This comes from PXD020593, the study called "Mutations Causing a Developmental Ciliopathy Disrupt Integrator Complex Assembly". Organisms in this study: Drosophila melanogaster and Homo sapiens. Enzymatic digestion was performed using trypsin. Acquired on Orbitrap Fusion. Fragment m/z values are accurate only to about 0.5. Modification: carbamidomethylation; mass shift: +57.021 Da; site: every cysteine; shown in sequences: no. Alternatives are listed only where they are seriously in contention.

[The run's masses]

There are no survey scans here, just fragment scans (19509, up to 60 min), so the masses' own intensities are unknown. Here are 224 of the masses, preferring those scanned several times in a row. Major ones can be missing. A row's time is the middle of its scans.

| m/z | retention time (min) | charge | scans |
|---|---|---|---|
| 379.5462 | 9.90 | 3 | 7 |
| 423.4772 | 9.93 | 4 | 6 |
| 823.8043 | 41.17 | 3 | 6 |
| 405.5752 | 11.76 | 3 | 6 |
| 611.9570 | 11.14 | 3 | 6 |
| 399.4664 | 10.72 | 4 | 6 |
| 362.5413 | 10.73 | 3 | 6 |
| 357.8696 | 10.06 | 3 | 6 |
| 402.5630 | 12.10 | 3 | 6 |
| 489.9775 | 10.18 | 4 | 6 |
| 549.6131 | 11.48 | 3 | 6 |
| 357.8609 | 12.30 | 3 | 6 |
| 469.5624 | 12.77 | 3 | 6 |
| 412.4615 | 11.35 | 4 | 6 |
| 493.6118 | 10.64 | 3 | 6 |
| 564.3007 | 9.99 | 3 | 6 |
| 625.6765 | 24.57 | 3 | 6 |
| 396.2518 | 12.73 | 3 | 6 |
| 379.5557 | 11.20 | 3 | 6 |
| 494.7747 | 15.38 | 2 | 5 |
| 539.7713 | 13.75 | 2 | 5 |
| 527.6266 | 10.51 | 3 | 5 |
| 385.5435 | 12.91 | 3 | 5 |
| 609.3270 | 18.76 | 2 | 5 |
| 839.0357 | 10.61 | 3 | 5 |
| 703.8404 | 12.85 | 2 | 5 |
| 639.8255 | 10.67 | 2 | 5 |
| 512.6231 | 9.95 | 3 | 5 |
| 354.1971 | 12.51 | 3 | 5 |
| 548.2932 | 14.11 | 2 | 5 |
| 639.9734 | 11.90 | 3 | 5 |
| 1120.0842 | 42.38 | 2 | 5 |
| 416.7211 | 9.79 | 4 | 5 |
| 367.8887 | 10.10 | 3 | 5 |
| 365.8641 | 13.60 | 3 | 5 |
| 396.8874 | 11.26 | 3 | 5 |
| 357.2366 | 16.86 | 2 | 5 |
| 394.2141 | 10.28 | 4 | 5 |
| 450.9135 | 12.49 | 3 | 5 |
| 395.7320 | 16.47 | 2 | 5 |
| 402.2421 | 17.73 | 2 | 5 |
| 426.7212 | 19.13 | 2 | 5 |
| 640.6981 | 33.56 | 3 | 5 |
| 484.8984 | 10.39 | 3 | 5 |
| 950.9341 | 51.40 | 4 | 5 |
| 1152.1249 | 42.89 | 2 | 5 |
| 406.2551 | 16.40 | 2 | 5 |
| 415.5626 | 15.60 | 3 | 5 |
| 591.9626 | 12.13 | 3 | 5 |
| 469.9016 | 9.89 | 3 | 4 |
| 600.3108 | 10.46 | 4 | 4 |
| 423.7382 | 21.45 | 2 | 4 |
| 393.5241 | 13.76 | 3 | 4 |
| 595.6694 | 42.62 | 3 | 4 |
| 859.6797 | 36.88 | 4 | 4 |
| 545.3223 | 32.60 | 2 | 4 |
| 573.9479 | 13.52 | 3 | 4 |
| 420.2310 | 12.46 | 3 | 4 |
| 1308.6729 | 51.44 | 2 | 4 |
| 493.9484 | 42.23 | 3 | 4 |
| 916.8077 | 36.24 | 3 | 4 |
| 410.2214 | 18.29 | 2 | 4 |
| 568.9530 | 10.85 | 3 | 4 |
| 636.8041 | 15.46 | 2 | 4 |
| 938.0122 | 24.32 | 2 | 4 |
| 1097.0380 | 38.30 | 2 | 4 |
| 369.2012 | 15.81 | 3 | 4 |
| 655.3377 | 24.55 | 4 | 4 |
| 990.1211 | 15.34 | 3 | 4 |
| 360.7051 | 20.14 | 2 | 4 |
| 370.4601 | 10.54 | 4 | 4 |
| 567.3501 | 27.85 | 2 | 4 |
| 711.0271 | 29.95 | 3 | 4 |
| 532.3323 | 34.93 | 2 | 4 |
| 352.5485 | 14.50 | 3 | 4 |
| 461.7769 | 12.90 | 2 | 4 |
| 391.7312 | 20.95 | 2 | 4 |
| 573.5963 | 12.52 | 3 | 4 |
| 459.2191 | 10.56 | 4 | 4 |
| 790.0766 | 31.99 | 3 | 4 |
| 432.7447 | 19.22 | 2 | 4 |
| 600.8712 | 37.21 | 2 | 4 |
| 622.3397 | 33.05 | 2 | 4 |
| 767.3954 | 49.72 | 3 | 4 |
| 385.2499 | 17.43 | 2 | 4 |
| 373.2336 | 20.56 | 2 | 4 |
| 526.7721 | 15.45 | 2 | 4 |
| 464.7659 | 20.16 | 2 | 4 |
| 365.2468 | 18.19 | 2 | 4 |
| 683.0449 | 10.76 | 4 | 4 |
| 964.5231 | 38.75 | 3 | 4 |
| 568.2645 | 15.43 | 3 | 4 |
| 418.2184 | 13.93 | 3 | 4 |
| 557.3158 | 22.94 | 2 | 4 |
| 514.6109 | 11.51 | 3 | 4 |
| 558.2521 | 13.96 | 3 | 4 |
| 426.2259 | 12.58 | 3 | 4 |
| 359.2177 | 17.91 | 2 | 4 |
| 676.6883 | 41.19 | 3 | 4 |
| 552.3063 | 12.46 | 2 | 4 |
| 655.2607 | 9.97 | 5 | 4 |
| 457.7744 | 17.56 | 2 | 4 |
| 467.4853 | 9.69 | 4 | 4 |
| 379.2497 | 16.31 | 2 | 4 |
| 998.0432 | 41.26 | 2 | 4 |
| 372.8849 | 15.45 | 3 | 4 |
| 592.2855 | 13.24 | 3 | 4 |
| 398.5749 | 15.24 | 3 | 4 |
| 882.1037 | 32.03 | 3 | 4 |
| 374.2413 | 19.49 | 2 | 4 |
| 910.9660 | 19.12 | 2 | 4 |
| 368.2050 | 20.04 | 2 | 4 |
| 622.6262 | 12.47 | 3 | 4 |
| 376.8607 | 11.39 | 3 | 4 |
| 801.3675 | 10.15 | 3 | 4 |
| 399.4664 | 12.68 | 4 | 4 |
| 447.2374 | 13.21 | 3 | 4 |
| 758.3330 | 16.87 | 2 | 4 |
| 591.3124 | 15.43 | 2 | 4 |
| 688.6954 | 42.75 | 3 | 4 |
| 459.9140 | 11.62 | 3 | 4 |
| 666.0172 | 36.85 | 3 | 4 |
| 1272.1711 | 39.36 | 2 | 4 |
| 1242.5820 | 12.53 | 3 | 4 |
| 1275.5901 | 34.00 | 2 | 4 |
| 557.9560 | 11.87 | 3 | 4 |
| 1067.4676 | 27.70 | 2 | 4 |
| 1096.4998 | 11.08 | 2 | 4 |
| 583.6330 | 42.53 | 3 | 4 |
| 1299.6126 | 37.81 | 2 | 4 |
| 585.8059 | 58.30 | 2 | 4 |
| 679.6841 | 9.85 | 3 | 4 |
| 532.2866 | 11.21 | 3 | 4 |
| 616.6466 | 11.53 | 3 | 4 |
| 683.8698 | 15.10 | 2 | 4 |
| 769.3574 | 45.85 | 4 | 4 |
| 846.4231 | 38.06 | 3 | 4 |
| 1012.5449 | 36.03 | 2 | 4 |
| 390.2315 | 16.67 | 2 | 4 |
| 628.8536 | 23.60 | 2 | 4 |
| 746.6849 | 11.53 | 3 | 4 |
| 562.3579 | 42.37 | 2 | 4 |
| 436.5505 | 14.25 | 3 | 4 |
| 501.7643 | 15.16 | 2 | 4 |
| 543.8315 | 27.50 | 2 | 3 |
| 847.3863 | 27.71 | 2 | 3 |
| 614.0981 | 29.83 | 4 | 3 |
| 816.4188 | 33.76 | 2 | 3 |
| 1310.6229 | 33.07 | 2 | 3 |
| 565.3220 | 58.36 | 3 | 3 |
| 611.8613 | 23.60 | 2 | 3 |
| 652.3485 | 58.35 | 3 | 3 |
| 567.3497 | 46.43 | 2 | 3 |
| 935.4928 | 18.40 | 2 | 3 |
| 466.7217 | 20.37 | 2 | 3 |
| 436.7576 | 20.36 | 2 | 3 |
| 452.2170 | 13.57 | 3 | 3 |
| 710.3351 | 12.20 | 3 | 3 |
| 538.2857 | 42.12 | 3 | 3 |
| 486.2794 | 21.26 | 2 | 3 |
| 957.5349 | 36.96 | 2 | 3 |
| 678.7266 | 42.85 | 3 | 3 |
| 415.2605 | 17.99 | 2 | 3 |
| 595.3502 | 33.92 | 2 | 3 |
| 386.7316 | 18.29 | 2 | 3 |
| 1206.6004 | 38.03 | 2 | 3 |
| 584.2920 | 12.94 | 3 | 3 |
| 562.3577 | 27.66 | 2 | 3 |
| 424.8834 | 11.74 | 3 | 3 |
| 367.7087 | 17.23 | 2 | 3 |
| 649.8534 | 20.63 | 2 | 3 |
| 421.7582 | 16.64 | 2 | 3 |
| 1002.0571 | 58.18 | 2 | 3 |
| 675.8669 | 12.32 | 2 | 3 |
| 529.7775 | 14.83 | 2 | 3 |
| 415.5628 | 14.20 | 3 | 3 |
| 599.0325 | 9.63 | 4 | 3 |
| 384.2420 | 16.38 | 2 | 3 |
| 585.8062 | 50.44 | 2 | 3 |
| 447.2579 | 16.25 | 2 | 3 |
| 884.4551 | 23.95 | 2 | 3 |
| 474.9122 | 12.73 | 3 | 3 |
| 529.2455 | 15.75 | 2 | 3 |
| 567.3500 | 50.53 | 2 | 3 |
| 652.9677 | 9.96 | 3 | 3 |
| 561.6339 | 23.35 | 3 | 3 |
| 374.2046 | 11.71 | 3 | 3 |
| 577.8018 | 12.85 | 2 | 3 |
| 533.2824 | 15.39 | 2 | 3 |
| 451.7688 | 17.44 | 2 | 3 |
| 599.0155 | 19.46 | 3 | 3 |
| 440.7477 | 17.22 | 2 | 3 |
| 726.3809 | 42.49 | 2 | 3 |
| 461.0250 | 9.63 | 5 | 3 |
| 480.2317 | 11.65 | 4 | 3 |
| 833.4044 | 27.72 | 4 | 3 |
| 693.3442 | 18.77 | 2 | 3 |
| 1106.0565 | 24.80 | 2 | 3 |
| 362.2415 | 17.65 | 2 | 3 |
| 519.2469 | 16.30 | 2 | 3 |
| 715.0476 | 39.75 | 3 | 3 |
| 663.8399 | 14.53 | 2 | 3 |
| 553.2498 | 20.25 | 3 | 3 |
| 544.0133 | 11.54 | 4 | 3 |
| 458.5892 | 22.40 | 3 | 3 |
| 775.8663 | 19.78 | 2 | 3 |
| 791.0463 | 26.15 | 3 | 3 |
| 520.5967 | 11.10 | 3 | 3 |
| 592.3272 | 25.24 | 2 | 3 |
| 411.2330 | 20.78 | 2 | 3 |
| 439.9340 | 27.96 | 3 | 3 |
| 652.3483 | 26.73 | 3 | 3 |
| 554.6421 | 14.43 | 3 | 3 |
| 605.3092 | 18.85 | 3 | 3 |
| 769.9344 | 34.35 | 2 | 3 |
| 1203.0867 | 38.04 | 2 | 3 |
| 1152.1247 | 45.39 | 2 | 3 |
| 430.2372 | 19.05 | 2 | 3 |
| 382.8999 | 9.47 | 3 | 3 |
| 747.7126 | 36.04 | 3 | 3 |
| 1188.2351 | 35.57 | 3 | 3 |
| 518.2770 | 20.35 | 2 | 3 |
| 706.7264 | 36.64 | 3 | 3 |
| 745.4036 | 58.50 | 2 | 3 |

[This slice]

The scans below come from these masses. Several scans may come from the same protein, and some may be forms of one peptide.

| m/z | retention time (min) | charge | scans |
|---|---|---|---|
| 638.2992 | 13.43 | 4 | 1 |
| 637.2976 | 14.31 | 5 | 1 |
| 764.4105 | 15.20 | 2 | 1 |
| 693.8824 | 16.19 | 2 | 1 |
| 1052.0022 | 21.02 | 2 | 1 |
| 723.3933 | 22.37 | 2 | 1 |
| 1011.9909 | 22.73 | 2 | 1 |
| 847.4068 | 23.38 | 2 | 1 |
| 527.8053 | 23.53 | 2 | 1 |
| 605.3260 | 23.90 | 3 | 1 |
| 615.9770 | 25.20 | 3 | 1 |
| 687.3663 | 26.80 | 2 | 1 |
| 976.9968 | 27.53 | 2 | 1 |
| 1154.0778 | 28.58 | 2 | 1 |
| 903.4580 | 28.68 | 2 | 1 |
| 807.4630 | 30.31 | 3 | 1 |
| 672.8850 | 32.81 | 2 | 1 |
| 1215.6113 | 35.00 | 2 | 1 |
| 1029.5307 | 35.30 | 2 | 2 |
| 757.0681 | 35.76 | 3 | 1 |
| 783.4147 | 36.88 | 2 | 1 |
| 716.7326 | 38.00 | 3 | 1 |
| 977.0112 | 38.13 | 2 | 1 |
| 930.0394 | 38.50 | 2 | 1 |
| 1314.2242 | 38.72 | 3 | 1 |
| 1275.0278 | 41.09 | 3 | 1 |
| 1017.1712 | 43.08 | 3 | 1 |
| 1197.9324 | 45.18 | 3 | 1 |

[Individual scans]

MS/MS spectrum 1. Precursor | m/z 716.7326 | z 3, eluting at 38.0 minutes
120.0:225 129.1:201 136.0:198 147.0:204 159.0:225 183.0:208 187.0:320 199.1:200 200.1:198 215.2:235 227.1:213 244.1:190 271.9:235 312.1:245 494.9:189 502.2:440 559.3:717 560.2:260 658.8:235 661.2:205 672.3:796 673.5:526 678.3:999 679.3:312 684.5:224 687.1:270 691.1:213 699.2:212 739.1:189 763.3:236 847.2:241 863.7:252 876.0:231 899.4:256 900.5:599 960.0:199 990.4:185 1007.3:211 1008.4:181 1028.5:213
Likeliest peptide: NVDHVLPMTLENLLGLTLR (confidence 90%)
Fragment matches: b3-NH3 312.1; y4 502.2; y5 559.3; y5 13C 560.2; b6-NH3 661.2; y6 672.3; b6 678.3; b6 13C 679.3; b13^2+ 739.1; y8 899.4; b9-NH3 990.4; y9 1028.5

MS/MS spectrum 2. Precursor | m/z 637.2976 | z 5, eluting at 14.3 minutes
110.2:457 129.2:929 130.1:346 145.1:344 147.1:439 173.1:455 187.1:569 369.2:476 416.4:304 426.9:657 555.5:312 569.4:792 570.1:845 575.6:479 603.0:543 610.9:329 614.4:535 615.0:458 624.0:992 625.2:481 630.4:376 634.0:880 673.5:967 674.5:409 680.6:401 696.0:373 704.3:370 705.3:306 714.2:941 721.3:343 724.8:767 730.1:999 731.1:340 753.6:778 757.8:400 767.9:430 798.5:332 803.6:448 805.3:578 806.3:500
Likeliest peptide: DGDDDEKHMTEADQHLVHQEARPPGVGAK (confidence 99%)
Fragment matches: imm(H) 110.2; y1-H2O 129.2; a2 145.1; y1 147.1; b2 173.1; y16^3+ or b15^3+ 575.6; parent-H2O^5+ 634.0; y19^3+ 680.6; y20^3+ 714.2; y14^2+ 730.1; y15^2+ 798.5

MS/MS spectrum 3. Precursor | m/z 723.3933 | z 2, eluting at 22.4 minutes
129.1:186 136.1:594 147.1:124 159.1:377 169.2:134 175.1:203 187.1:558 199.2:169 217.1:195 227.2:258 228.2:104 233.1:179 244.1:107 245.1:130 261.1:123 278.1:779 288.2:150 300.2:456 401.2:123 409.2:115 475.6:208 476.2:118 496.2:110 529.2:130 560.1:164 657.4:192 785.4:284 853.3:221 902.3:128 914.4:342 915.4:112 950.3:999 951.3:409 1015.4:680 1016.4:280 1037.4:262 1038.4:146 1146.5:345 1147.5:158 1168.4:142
Likeliest peptide: SVLMTEQQQLLR (confidence 99%)
Fragment matches: a2 159.1; b2-H2O 169.2; y1 175.1; b2 187.1; y2 288.2; b3 300.2; y3 401.2; y4 529.2; y5 657.4; y6 785.4; y7 914.4; y7 13C 915.4; y8 1015.4; y8 13C 1016.4; y9 1146.5; y9 13C 1147.5

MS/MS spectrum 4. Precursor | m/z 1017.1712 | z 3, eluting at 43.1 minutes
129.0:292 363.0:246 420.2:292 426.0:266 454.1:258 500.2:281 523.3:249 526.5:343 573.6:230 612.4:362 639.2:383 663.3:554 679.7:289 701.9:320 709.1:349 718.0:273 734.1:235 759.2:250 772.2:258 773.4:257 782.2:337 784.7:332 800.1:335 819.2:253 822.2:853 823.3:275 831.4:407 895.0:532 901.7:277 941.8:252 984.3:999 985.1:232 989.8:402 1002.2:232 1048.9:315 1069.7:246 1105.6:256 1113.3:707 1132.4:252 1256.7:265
Likeliest peptide: unidentified

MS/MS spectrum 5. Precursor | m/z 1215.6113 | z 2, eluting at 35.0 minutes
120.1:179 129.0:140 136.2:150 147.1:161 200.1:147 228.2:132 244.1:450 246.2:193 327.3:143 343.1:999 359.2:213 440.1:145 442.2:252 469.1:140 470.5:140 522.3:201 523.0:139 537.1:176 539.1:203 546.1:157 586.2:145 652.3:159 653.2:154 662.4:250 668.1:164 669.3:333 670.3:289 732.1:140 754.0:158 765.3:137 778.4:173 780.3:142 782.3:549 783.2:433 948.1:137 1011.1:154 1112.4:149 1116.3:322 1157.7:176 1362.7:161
Likeliest peptide: NEVVNLLESAGFSSSNPYYIVK (confidence 99%)
Fragment matches: imm(F) 120.1; y1-H2O 129.0; imm(Y) 136.2; y1 147.1; y2-H2O 228.2; b2 244.1; y2 246.2; b3 343.1; y3 359.2; b4 442.2; y4 522.3; b5-NH3 539.1; b6-NH3 652.3; b6 669.3; b7-NH3 or y6-NH3 765.3; y6 or b7 782.3; y10 1157.7

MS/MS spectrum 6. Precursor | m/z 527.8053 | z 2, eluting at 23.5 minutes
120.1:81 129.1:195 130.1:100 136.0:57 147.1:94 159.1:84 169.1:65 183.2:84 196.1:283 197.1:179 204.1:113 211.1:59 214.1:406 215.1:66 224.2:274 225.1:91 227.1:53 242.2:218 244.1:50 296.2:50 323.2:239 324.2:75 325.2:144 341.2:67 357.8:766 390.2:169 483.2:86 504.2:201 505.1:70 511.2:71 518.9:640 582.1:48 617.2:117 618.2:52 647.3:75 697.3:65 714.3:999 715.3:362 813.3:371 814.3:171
Likeliest peptide: QIVPLNWGK (confidence 99%)
Fragment matches: y1-H2O 129.1; y1 147.1; imm(W) 159.1; y2 204.1; a2 214.1; b2-H2O 224.2; b2 242.2; b3-H2O 323.2; b3 341.2; y6^2+ 357.8; y3 390.2; y4 504.2; y4 13C 505.1; parent-H2O^2+ 518.9; y5 617.2; y5 13C 618.2; b6-H2O 647.3; y6-NH3 697.3; y6 714.3; y6 13C 715.3; y7 813.3; y7 13C 814.3

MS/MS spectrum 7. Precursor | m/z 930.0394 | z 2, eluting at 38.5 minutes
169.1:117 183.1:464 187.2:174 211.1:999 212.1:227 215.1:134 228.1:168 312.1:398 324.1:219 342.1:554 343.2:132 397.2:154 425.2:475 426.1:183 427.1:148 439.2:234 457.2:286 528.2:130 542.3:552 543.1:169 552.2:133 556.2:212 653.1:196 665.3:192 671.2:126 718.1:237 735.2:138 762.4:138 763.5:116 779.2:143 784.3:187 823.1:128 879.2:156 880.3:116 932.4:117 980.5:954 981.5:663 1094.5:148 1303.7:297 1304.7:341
Likeliest peptide: DVPIMPLLPVIEPAQVK (confidence 99%)
Fragment matches: b2 215.1; y2-H2O 228.1; b3 312.1; a4 397.2; b4 425.2; b4 13C 426.1; a5 528.2; y5 542.3; y5 13C 543.1; b5 556.2; b6 653.1; y6 671.2; y13^2+ 718.1; y7 784.3; y15^2+ 823.1; y9 980.5; y9 13C 981.5; y12 1303.7

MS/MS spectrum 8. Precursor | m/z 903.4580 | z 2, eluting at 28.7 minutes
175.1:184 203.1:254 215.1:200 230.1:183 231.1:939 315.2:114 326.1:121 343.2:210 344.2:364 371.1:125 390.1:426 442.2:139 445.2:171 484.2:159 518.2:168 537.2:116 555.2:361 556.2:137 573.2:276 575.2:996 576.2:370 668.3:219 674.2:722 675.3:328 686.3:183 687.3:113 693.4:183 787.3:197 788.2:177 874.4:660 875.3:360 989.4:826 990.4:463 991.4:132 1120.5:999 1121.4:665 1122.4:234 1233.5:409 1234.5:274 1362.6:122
Likeliest peptide: TELTGALMDSIVGQSQR (confidence 99%)
Fragment matches: y1 175.1; a2 203.1; b2 231.1; b3-H2O 326.1; b3 344.2; y3 390.1; b4 445.2; b5-H2O 484.2; y4 518.2; b6-H2O 555.2; b6-H2O 13C 556.2; b6 573.2; y5 575.2; y5 13C 576.2; b7-H2O 668.3; y6 674.2; y6 13C 675.3; b7 686.3; y7 787.3; y8 874.4; y8 13C 875.3; y9 989.4; y9 13C 990.4; y10 1120.5; y10 13C 1121.4; y11 1233.5; y11 13C 1234.5

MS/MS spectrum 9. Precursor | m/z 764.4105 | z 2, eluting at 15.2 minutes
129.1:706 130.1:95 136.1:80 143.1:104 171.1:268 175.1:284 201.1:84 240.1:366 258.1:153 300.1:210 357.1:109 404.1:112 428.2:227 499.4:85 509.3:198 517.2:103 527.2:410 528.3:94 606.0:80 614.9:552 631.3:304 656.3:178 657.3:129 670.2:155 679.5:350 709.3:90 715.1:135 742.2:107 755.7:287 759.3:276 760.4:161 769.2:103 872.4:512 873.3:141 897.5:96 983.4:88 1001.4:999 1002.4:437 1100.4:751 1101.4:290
Likeliest peptide: VAEKVELQNLNDR (confidence 99%)
Fragment matches: a2 143.1; b2 171.1; y1 175.1; b3 300.1; y3 404.1; b4 428.2; b5-H2O 509.3; y4 517.2; b5 527.2; b5 13C 528.3; y10-H2O^2+ 606.0; y10^2+ 614.9; y5 631.3; b6 656.3; y11^2+ 679.5; y12^2+ 715.1; y6-NH3 742.2; y6 759.3; y6 13C 760.4; y7 872.4; y7 13C 873.3; b8 897.5; y8 1001.4; y8 13C 1002.4; y9 1100.4; y9 13C 1101.4

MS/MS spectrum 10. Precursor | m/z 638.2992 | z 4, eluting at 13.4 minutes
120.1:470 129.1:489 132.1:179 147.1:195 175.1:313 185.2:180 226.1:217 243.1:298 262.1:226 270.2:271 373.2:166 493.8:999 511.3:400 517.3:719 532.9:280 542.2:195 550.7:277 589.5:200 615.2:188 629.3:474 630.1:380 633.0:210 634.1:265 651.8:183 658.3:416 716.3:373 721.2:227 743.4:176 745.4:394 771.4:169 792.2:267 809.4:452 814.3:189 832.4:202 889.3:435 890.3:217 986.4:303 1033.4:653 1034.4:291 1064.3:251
Likeliest peptide: RLPGSFSSTGEESDNPPESSGEKR (confidence 99%)
Fragment matches: imm(F) 120.1; a1 129.1; y1 175.1; b2 270.2; b7^2+ 373.2; y9^2+ 493.8; b5 511.3; y10^2+ 550.7; parent-H2O^4+ 634.1; y12^2+ 651.8; b6 658.3; y13^2+ 716.3; b7 745.4; y15^2+ 809.4; b8-H2O 814.3; b8 832.4; y8 889.3; y8 13C 890.3; y9 986.4; y20^2+ 1064.3

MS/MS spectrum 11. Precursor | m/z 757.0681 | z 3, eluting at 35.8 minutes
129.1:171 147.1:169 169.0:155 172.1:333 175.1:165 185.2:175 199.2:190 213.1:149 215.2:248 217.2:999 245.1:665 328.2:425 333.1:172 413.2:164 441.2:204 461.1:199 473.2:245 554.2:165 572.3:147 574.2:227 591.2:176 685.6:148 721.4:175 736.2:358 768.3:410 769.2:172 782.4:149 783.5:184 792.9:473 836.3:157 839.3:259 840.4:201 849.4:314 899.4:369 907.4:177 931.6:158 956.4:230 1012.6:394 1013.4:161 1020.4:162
Likeliest peptide: MLLDVLLTENDLMGHLQSVK (confidence 99%)
Fragment matches: y1-H2O 129.1; y1 147.1; a2 217.2; b2 245.1; y3 333.1; y4 461.1; b4 473.2; b5-H2O 554.2; b5 572.3; y5 574.2; y12^2+ or b12^2+ 685.6; y13^2+ 736.2; y7 768.3; y7 13C 769.2; y14^2+ 792.9; y15^2+ 849.4; y8 or b8 899.4; y17^2+ 956.4; b18^2+ or y9 1012.6

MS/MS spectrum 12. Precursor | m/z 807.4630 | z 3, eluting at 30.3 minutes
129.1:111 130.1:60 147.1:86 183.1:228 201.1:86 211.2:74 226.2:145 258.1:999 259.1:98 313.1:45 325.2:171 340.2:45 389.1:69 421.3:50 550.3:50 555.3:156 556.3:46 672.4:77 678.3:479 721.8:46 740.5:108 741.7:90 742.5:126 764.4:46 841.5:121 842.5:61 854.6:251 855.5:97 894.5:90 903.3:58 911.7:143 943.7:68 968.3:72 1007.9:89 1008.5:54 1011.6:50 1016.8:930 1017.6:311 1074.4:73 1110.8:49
Likeliest peptide: [+42.0106]-SAGMPINPKPFLNGLTGKPVLVK (confidence 99%)
Fragment matches: y1-H2O 129.1; y1 147.1; b2-H2O 183.1; b2 201.1; b3 258.1; b4 389.1; y8^2+ 421.3; y5 555.3; y5 13C 556.3; y19^3+ 678.3; y20^3+ 721.8; y7 740.5; y22^3+ 764.4; y8 841.5; y8 13C 842.5; y16^2+ 854.6; y17^2+ 911.7; y18^2+ 968.3; y10 1011.6; y19^2+ 1016.8; y21^2+ 1110.8

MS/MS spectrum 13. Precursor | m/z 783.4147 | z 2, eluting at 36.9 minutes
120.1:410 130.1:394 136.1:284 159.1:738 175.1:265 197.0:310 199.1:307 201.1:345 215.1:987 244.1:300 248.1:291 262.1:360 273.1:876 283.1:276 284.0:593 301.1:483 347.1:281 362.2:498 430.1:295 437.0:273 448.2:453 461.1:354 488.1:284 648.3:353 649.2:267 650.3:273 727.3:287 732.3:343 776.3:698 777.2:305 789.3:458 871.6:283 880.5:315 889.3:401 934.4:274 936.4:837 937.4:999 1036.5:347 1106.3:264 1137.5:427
Likeliest peptide: ELSNWFDLLTVTK (confidence 90%)
Fragment matches: imm(F) 120.1; imm(W) 159.1; a2 215.1; y2 248.1; y3 347.1; y4-H2O 430.1; y4 448.2; y7 789.3; y8 936.4

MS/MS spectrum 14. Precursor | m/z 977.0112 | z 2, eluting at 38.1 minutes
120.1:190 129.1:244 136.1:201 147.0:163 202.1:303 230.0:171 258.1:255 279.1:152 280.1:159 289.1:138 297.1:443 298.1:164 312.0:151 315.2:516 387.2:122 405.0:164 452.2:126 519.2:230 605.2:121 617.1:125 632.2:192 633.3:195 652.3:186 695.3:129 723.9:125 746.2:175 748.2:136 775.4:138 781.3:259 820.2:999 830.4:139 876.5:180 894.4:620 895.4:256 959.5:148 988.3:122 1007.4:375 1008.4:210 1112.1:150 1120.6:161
Likeliest peptide: NSLPCFNLLLESLYAAK (confidence 99%)
Fragment matches: imm(F) 120.1; y1-H2O 129.1; imm(Y) 136.1; y1 147.0; b2 202.1; y3 289.1; b3-H2O 297.1; b3 315.2; y4 452.2; y6 652.3; y7 781.3; y14^2+ 820.2; y15^2+ or y8-H2O 876.5; y8 894.4; y8 13C 895.4; y9 1007.4; y9 13C 1008.4; y10 1120.6

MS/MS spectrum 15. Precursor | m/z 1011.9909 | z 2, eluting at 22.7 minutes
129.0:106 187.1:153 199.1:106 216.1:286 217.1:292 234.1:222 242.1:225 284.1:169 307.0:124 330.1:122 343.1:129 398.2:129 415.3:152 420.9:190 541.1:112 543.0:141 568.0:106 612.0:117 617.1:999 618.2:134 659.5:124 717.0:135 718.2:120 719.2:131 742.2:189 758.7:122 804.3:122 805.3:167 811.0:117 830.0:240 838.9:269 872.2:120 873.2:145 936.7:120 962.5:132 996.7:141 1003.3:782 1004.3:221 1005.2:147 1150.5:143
Likeliest peptide: LSLTQSQDFPTSTPVNCK (confidence 99%)
Fragment matches: y1-H2O 129.0; y2 307.0; b4 415.3; y3 420.9; b5 543.0; y5 617.1; y5 13C 618.2; y7 805.3; b8 873.2; y9 1003.3; y9 13C 1004.3; y10 1150.5

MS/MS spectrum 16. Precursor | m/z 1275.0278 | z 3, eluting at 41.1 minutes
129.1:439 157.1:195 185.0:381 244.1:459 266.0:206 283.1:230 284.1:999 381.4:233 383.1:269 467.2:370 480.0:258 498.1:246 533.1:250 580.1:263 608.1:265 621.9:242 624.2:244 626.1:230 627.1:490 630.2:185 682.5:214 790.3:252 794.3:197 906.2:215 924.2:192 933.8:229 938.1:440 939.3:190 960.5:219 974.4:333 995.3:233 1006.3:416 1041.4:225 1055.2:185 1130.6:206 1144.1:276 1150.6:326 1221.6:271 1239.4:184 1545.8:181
Likeliest peptide: SPVVNNNNVQTTLSDDIPIKQPLILIFDSLAVTSR with an M+1 precursor (confidence 85%); alternatively another sequence or form (confidence 15%)
Fragment matches: a2 or y1-H2O 157.1; b2 185.0; b3-H2O 266.0; b3 284.1; b4 383.1; b5-NH3 480.0; y9^2+ 498.1; y5 533.1; b17^2+ 906.2; b9 938.1; b9 13C 939.3; y9 or y27^3+ 995.3; y18^2+ 1006.3; b21-H2O^2+ 1130.6; b11-NH3 1150.6; y11 1221.6; b28^2+ 1545.8

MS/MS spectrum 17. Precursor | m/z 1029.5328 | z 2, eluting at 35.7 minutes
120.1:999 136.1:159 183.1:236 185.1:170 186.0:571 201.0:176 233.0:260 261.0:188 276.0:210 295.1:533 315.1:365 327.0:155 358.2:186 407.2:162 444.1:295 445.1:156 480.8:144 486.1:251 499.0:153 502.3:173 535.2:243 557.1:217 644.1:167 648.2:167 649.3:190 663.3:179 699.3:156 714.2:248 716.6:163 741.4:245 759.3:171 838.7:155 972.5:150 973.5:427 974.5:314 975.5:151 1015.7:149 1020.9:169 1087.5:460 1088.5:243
Likeliest peptide: NAEEMSPIVNPDILQFIK (confidence 99%)
Fragment matches: imm(F) 120.1; b2 186.0; b3 315.1; y3 407.2; b4 444.1; y4 535.2; b5-H2O 557.1; b6-H2O 644.1; b7 759.3; y17^2+ 972.5; y8 973.5; y8 13C 974.5; y9 1087.5; y9 13C 1088.5

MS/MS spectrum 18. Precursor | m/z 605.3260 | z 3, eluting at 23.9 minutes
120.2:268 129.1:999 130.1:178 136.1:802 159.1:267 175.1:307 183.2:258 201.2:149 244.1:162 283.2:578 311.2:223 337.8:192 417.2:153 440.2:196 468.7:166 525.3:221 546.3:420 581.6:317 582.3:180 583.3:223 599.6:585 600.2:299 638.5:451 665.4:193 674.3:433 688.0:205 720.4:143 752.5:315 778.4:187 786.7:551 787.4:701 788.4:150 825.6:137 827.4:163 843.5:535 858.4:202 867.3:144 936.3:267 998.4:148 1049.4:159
Likeliest peptide: KLNEDLNEALKELER (confidence 99%)
Fragment matches: y1 175.1; y5^2+ 337.8; y3 417.2; y4 546.3; b5-NH3 583.3; parent-H2O^3+ 599.6; b5 600.2; y11^2+ 665.4; y5 674.3; y13^2+ 786.7; y6 787.4; y6 13C 788.4; b7 827.4; y14^2+ 843.5; y7 858.4

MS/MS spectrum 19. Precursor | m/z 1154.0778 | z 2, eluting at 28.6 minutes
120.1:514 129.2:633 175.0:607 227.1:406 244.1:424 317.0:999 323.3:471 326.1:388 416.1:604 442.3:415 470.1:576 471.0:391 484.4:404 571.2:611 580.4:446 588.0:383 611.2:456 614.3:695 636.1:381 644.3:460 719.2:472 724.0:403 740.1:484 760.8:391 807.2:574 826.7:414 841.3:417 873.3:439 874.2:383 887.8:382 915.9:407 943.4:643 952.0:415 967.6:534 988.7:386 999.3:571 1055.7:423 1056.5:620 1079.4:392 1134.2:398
Likeliest peptide: MGQVVEADILGDEWKGYQLR (confidence 90%)
Fragment matches: y1 175.0; b3 317.0; y3 or b4 416.1; y5 636.1; b6 644.3; b9 943.4; b10 1056.5; y8 1079.4

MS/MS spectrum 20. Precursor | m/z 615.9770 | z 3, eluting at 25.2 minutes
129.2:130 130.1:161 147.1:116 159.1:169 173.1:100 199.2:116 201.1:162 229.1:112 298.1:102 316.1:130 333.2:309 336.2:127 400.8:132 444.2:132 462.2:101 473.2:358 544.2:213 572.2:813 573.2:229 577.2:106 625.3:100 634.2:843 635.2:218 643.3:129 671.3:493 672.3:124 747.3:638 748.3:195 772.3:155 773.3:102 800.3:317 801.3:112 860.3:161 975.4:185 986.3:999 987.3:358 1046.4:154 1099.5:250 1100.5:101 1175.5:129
Likeliest peptide: RMGQVVEADILGDEWK (confidence 99%)
Fragment matches: y1-NH3 130.1; y1 147.1; imm(W) 159.1; b3^2+ 173.1; y2-NH3 316.1; y2 333.2; b6^2+ 336.2; b7^2+ 400.8; y3-H2O 444.2; y3 462.2; b4 473.2; a5 544.2; b5 572.2; b5 13C 573.2; y4 577.2; y5 634.2; a6 643.3; b6 671.3; b6 13C 672.3; y6 747.3; y6 13C 748.3; b7 800.3; b7 13C 801.3; y7 860.3; y8 975.4; b9 986.3; b9 13C 987.3; y9 1046.4; b10 1099.5; b10 13C 1100.5; y10 1175.5

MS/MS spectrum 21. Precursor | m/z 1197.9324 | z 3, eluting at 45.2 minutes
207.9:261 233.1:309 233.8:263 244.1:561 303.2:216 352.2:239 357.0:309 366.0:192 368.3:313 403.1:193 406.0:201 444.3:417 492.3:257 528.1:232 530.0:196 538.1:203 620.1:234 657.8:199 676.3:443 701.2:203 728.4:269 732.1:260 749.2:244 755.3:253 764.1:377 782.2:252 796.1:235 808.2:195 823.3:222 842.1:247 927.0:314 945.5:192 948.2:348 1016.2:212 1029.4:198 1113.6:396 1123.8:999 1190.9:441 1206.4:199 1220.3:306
Likeliest peptide: unidentified

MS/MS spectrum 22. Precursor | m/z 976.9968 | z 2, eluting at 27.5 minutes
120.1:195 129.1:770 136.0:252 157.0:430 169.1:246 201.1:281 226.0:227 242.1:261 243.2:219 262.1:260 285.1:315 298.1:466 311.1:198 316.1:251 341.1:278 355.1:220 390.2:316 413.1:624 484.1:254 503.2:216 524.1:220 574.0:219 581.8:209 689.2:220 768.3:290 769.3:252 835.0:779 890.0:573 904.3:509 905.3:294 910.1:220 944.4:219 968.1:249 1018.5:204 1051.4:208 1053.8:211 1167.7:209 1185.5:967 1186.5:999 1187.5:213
Likeliest peptide: GVQPAEDAPAISQWIQSR (confidence 99%)
Fragment matches: a2 129.1; b2 157.0; y2 262.1; b3 285.1; y3 390.2; y4 503.2; y5 689.2; b8 768.3; y15^2+ 835.0; y7 904.3; y7 13C 905.3; parent-H2O^2+ 968.1; y10 1185.5

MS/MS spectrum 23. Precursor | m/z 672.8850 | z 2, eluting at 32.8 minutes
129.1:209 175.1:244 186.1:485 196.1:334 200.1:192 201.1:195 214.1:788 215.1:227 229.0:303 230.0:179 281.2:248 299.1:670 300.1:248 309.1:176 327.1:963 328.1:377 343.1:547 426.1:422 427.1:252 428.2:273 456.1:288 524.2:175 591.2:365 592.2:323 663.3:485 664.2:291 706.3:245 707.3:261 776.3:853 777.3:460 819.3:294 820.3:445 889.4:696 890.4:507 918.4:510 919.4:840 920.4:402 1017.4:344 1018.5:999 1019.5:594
Likeliest peptide: LDNLLINNLFR (confidence 99%)
Fragment matches: y1 175.1; a2 201.1; b2 229.0; b3 343.1; a4 428.2; b4 456.1; y5 663.3; y6 776.3; y6 13C 777.3; y7 889.4; y7 13C 890.4

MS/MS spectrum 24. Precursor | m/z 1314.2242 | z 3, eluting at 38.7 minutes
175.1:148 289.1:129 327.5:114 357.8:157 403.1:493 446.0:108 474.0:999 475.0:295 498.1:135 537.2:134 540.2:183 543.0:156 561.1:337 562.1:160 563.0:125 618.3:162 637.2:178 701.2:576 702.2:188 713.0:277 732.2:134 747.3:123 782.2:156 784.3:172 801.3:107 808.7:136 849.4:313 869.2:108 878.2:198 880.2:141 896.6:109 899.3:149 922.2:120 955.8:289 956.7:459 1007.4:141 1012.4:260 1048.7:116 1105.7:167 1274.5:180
Likeliest peptide: [+42.0106]-MDNASSTFGQSDFDWDAINVGDYQLDHSQNFFAR (confidence 90%)
Fragment matches: y1 175.1; b2 289.1; y5^2+ 327.5; b3 403.1; b4 474.0; b4 13C 475.0; y4 540.2; b5-H2O 543.0; b5 561.1; b5 13C 562.1; y5-NH3 637.2; b7-NH3 732.2; y6 782.2; y14^2+ 849.4; y7 869.2; b8-H2O 878.2; y16^2+ 955.8; y17^2+ 1012.4; y19^2+ 1105.7

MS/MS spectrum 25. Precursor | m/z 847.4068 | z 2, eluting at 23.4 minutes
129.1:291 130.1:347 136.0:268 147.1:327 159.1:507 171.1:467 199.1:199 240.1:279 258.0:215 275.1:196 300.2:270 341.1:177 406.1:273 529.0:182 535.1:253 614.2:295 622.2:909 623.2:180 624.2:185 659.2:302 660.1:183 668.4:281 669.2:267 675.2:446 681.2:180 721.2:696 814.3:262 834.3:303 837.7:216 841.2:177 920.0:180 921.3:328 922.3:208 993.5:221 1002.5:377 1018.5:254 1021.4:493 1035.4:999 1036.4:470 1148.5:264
Likeliest peptide: STENNINSIVSEMQK (confidence 99%)
Fragment matches: y1 147.1; y2-NH3 258.0; y2 275.1; y3 406.1; b5-NH3 529.0; y4 535.1; y5 622.2; y5 13C 623.2; b6 659.2; y6 721.2; y7 834.3; y8 921.3; y8 13C 922.3; y9 1035.4; y9 13C 1036.4; y10 1148.5

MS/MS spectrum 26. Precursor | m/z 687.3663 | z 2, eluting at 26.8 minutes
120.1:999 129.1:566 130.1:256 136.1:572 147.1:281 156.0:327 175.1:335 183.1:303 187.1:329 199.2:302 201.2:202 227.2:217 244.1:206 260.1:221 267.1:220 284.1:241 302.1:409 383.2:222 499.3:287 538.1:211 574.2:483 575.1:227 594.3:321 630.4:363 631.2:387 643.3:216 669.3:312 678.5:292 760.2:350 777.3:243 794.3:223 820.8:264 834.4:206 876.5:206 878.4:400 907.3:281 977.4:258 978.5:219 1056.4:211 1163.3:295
Likeliest peptide: LPGEVTFMPLNR (confidence 99%)
Fragment matches: imm(F) 120.1; y1 175.1; a2 183.1; y4 499.3; y5 630.4; y11^2+ 631.2; parent-H2O^2+ 678.5; y6 777.3; y7 878.4; y8 977.4

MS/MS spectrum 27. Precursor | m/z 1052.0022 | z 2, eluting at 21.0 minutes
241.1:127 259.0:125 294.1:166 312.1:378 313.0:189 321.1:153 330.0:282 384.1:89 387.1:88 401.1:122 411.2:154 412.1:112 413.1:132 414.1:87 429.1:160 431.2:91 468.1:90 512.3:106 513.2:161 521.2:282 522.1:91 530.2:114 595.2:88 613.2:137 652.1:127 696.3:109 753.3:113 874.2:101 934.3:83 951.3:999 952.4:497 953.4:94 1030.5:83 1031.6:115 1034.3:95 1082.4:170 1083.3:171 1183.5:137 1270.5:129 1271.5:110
Likeliest peptide: GNSAVTTTTSTMPTTMSLSSK (confidence 99%)
Fragment matches: b3-H2O 241.1; b3 259.0; b4-H2O 312.1; y3 321.1; b4 330.0; a5 401.1; b5-H2O 411.2; b5 429.1; b6-NH3 513.2; y5 521.2; y5 13C 522.1; b6 530.2; b7-H2O 613.2; y7 753.3; y9-NH3 934.3; y9 951.3; y9 13C 952.4; y10 1082.4; y11 1183.5; y12 1270.5; y12 13C 1271.5

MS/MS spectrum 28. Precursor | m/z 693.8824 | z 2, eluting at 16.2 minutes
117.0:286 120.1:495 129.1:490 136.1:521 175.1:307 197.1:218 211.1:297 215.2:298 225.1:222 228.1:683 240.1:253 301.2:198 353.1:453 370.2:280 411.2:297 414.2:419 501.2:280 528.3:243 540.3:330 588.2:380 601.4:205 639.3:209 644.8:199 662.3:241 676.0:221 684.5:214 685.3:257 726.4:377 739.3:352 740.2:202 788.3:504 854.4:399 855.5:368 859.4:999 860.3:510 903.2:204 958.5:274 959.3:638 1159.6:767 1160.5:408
Likeliest peptide: VQSNVASISSPAVK (confidence 99%)
Fragment matches: b2-NH3 211.1; b2 228.1; b4-H2O 411.2; y4 414.2; y5 501.2; b5 528.3; y6 588.2; y13^2+ 644.8; y8 788.3; y9 859.4; y9 13C 860.3; y10 958.5; y12 1159.6; y12 13C 1160.5

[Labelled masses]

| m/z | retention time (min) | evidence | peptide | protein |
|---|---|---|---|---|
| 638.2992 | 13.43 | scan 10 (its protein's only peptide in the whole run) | RLPGSFSSTGEESDNPPESSGEKR | shn (rests on one peptide) |
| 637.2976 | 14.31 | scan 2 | DGDDDEKHMTEADQHLVHQEARPPGVGAK | a variant or close relative of mei-38 |
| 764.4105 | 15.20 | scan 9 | VAEKVELQNLNDR | Lam |
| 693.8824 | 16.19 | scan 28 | VQSNVASISSPAVK | pira |
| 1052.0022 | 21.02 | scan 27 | GNSAVTTTTSTMPTTMSLSSK | CycB |
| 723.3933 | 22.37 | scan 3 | SVLMTEQQQLLR | SMC3 |
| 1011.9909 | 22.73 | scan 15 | LSLTQSQDFPTSTPVNCK | Gamma-tubulin complex component (Q5BIB1) |
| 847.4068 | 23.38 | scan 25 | STENNINSIVSEMQK | SMC3 |
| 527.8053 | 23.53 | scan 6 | QIVPLNWGK | mei-38 |
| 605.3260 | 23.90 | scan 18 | KLNEDLNEALKELER | Lam |
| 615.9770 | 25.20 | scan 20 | RMGQVVEADILGDEWK | RpS6 |
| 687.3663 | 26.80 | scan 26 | LPGEVTFMPLNR | SMC3 |
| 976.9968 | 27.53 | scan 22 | GVQPAEDAPAISQWIQSR | pira |
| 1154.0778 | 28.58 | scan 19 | MGQVVEADILGDEWKGYQLR | RpS6 |
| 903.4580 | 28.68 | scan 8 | TELTGALMDSIVGQSQR | CycB |
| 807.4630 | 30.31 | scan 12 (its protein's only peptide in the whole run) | [+42.0106]-SAGMPINPKPFLNGLTGKPVLVK | SmF (rests on one peptide) |
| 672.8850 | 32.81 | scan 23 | LDNLLINNLFR | SMC3 |
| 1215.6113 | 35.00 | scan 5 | NEVVNLLESAGFSSSNPYYIVK | SMC3 |
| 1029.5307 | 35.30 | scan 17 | NAEEMSPIVNPDILQFIK | Cdc16 |
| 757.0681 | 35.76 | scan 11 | MLLDVLLTENDLMGHLQSVK | Gamma-tubulin complex component (Q5BIB1) |
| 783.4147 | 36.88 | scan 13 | ELSNWFDLLTVTK | pira |
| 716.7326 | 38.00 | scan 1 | NVDHVLPMTLENLLGLTLR | Gamma-tubulin complex component (Q5BIB1) |
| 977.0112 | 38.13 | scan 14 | NSLPCFNLLLESLYAAK | Cdc16 |
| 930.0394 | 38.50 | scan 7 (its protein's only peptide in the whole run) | DVPIMPLLPVIEPAQVK | Sap-r (rests on one peptide) |
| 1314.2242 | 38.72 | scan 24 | [+42.0106]-MDNASSTFGQSDFDWDAINVGDYQLDHSQNFFAR | mei-38 |
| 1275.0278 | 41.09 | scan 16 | SPVVNNNNVQTTLSDDIPIKQPLILIFDSLAVTSR with an M+1 precursor | pira |
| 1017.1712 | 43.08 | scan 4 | no label | - |
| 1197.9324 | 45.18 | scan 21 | no label | - |

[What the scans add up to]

- Scans 1, 11 and 15: 3 peptides of Gamma-tubulin complex component (Q5BIB1, Drosophila melanogaster). These scans cover residues 146-163, 561-580 and 605-623 of its 833 residues.
- Scans 2, 6 and 24: 3 peptides of Meiotic 38, isoform C (mei-38, A0A1Z1CH00, Drosophila melanogaster) or of its close relatives.
- Scans 3, 5, 23, 25 and 26: 5 peptides of Structural maintenance of chromosomes protein (SMC3, Q24098, Drosophila melanogaster). These scans cover residues 150-171, 320-331, 613-624, 737-751 and 859-869 of its 1231 residues.
- Scans 8 and 27: 2 peptides of G2/mitotic-specific cyclin-B (CycB, P20439, Drosophila melanogaster). These scans cover residues 215-235 and 513-529 of its 530 residues.
- Scans 9 and 18: 2 peptides of Lamin Dm0 (Lam, P08928, Drosophila melanogaster). These scans cover residues 52-64 and 180-194 of its 622 residues.
- Scans 13, 16, 22 and 28: 4 peptides of FI06413p (pira, Q9VYJ5, Drosophila melanogaster). These scans cover residues 254-271, 291-304, 491-525 and 598-610 of its 681 residues.
- Scans 14 and 17: 2 peptides of Cell division cycle 16 (Cdc16, Q9VCN6, Drosophila melanogaster). These scans cover residues 84-100 and 243-260 of its 718 residues.
- Scans 19 and 20: 2 peptides of Small ribosomal subunit protein eS6 (RpS6, P29327, Drosophila melanogaster). These scans cover residues 31-51 of its 248 residues.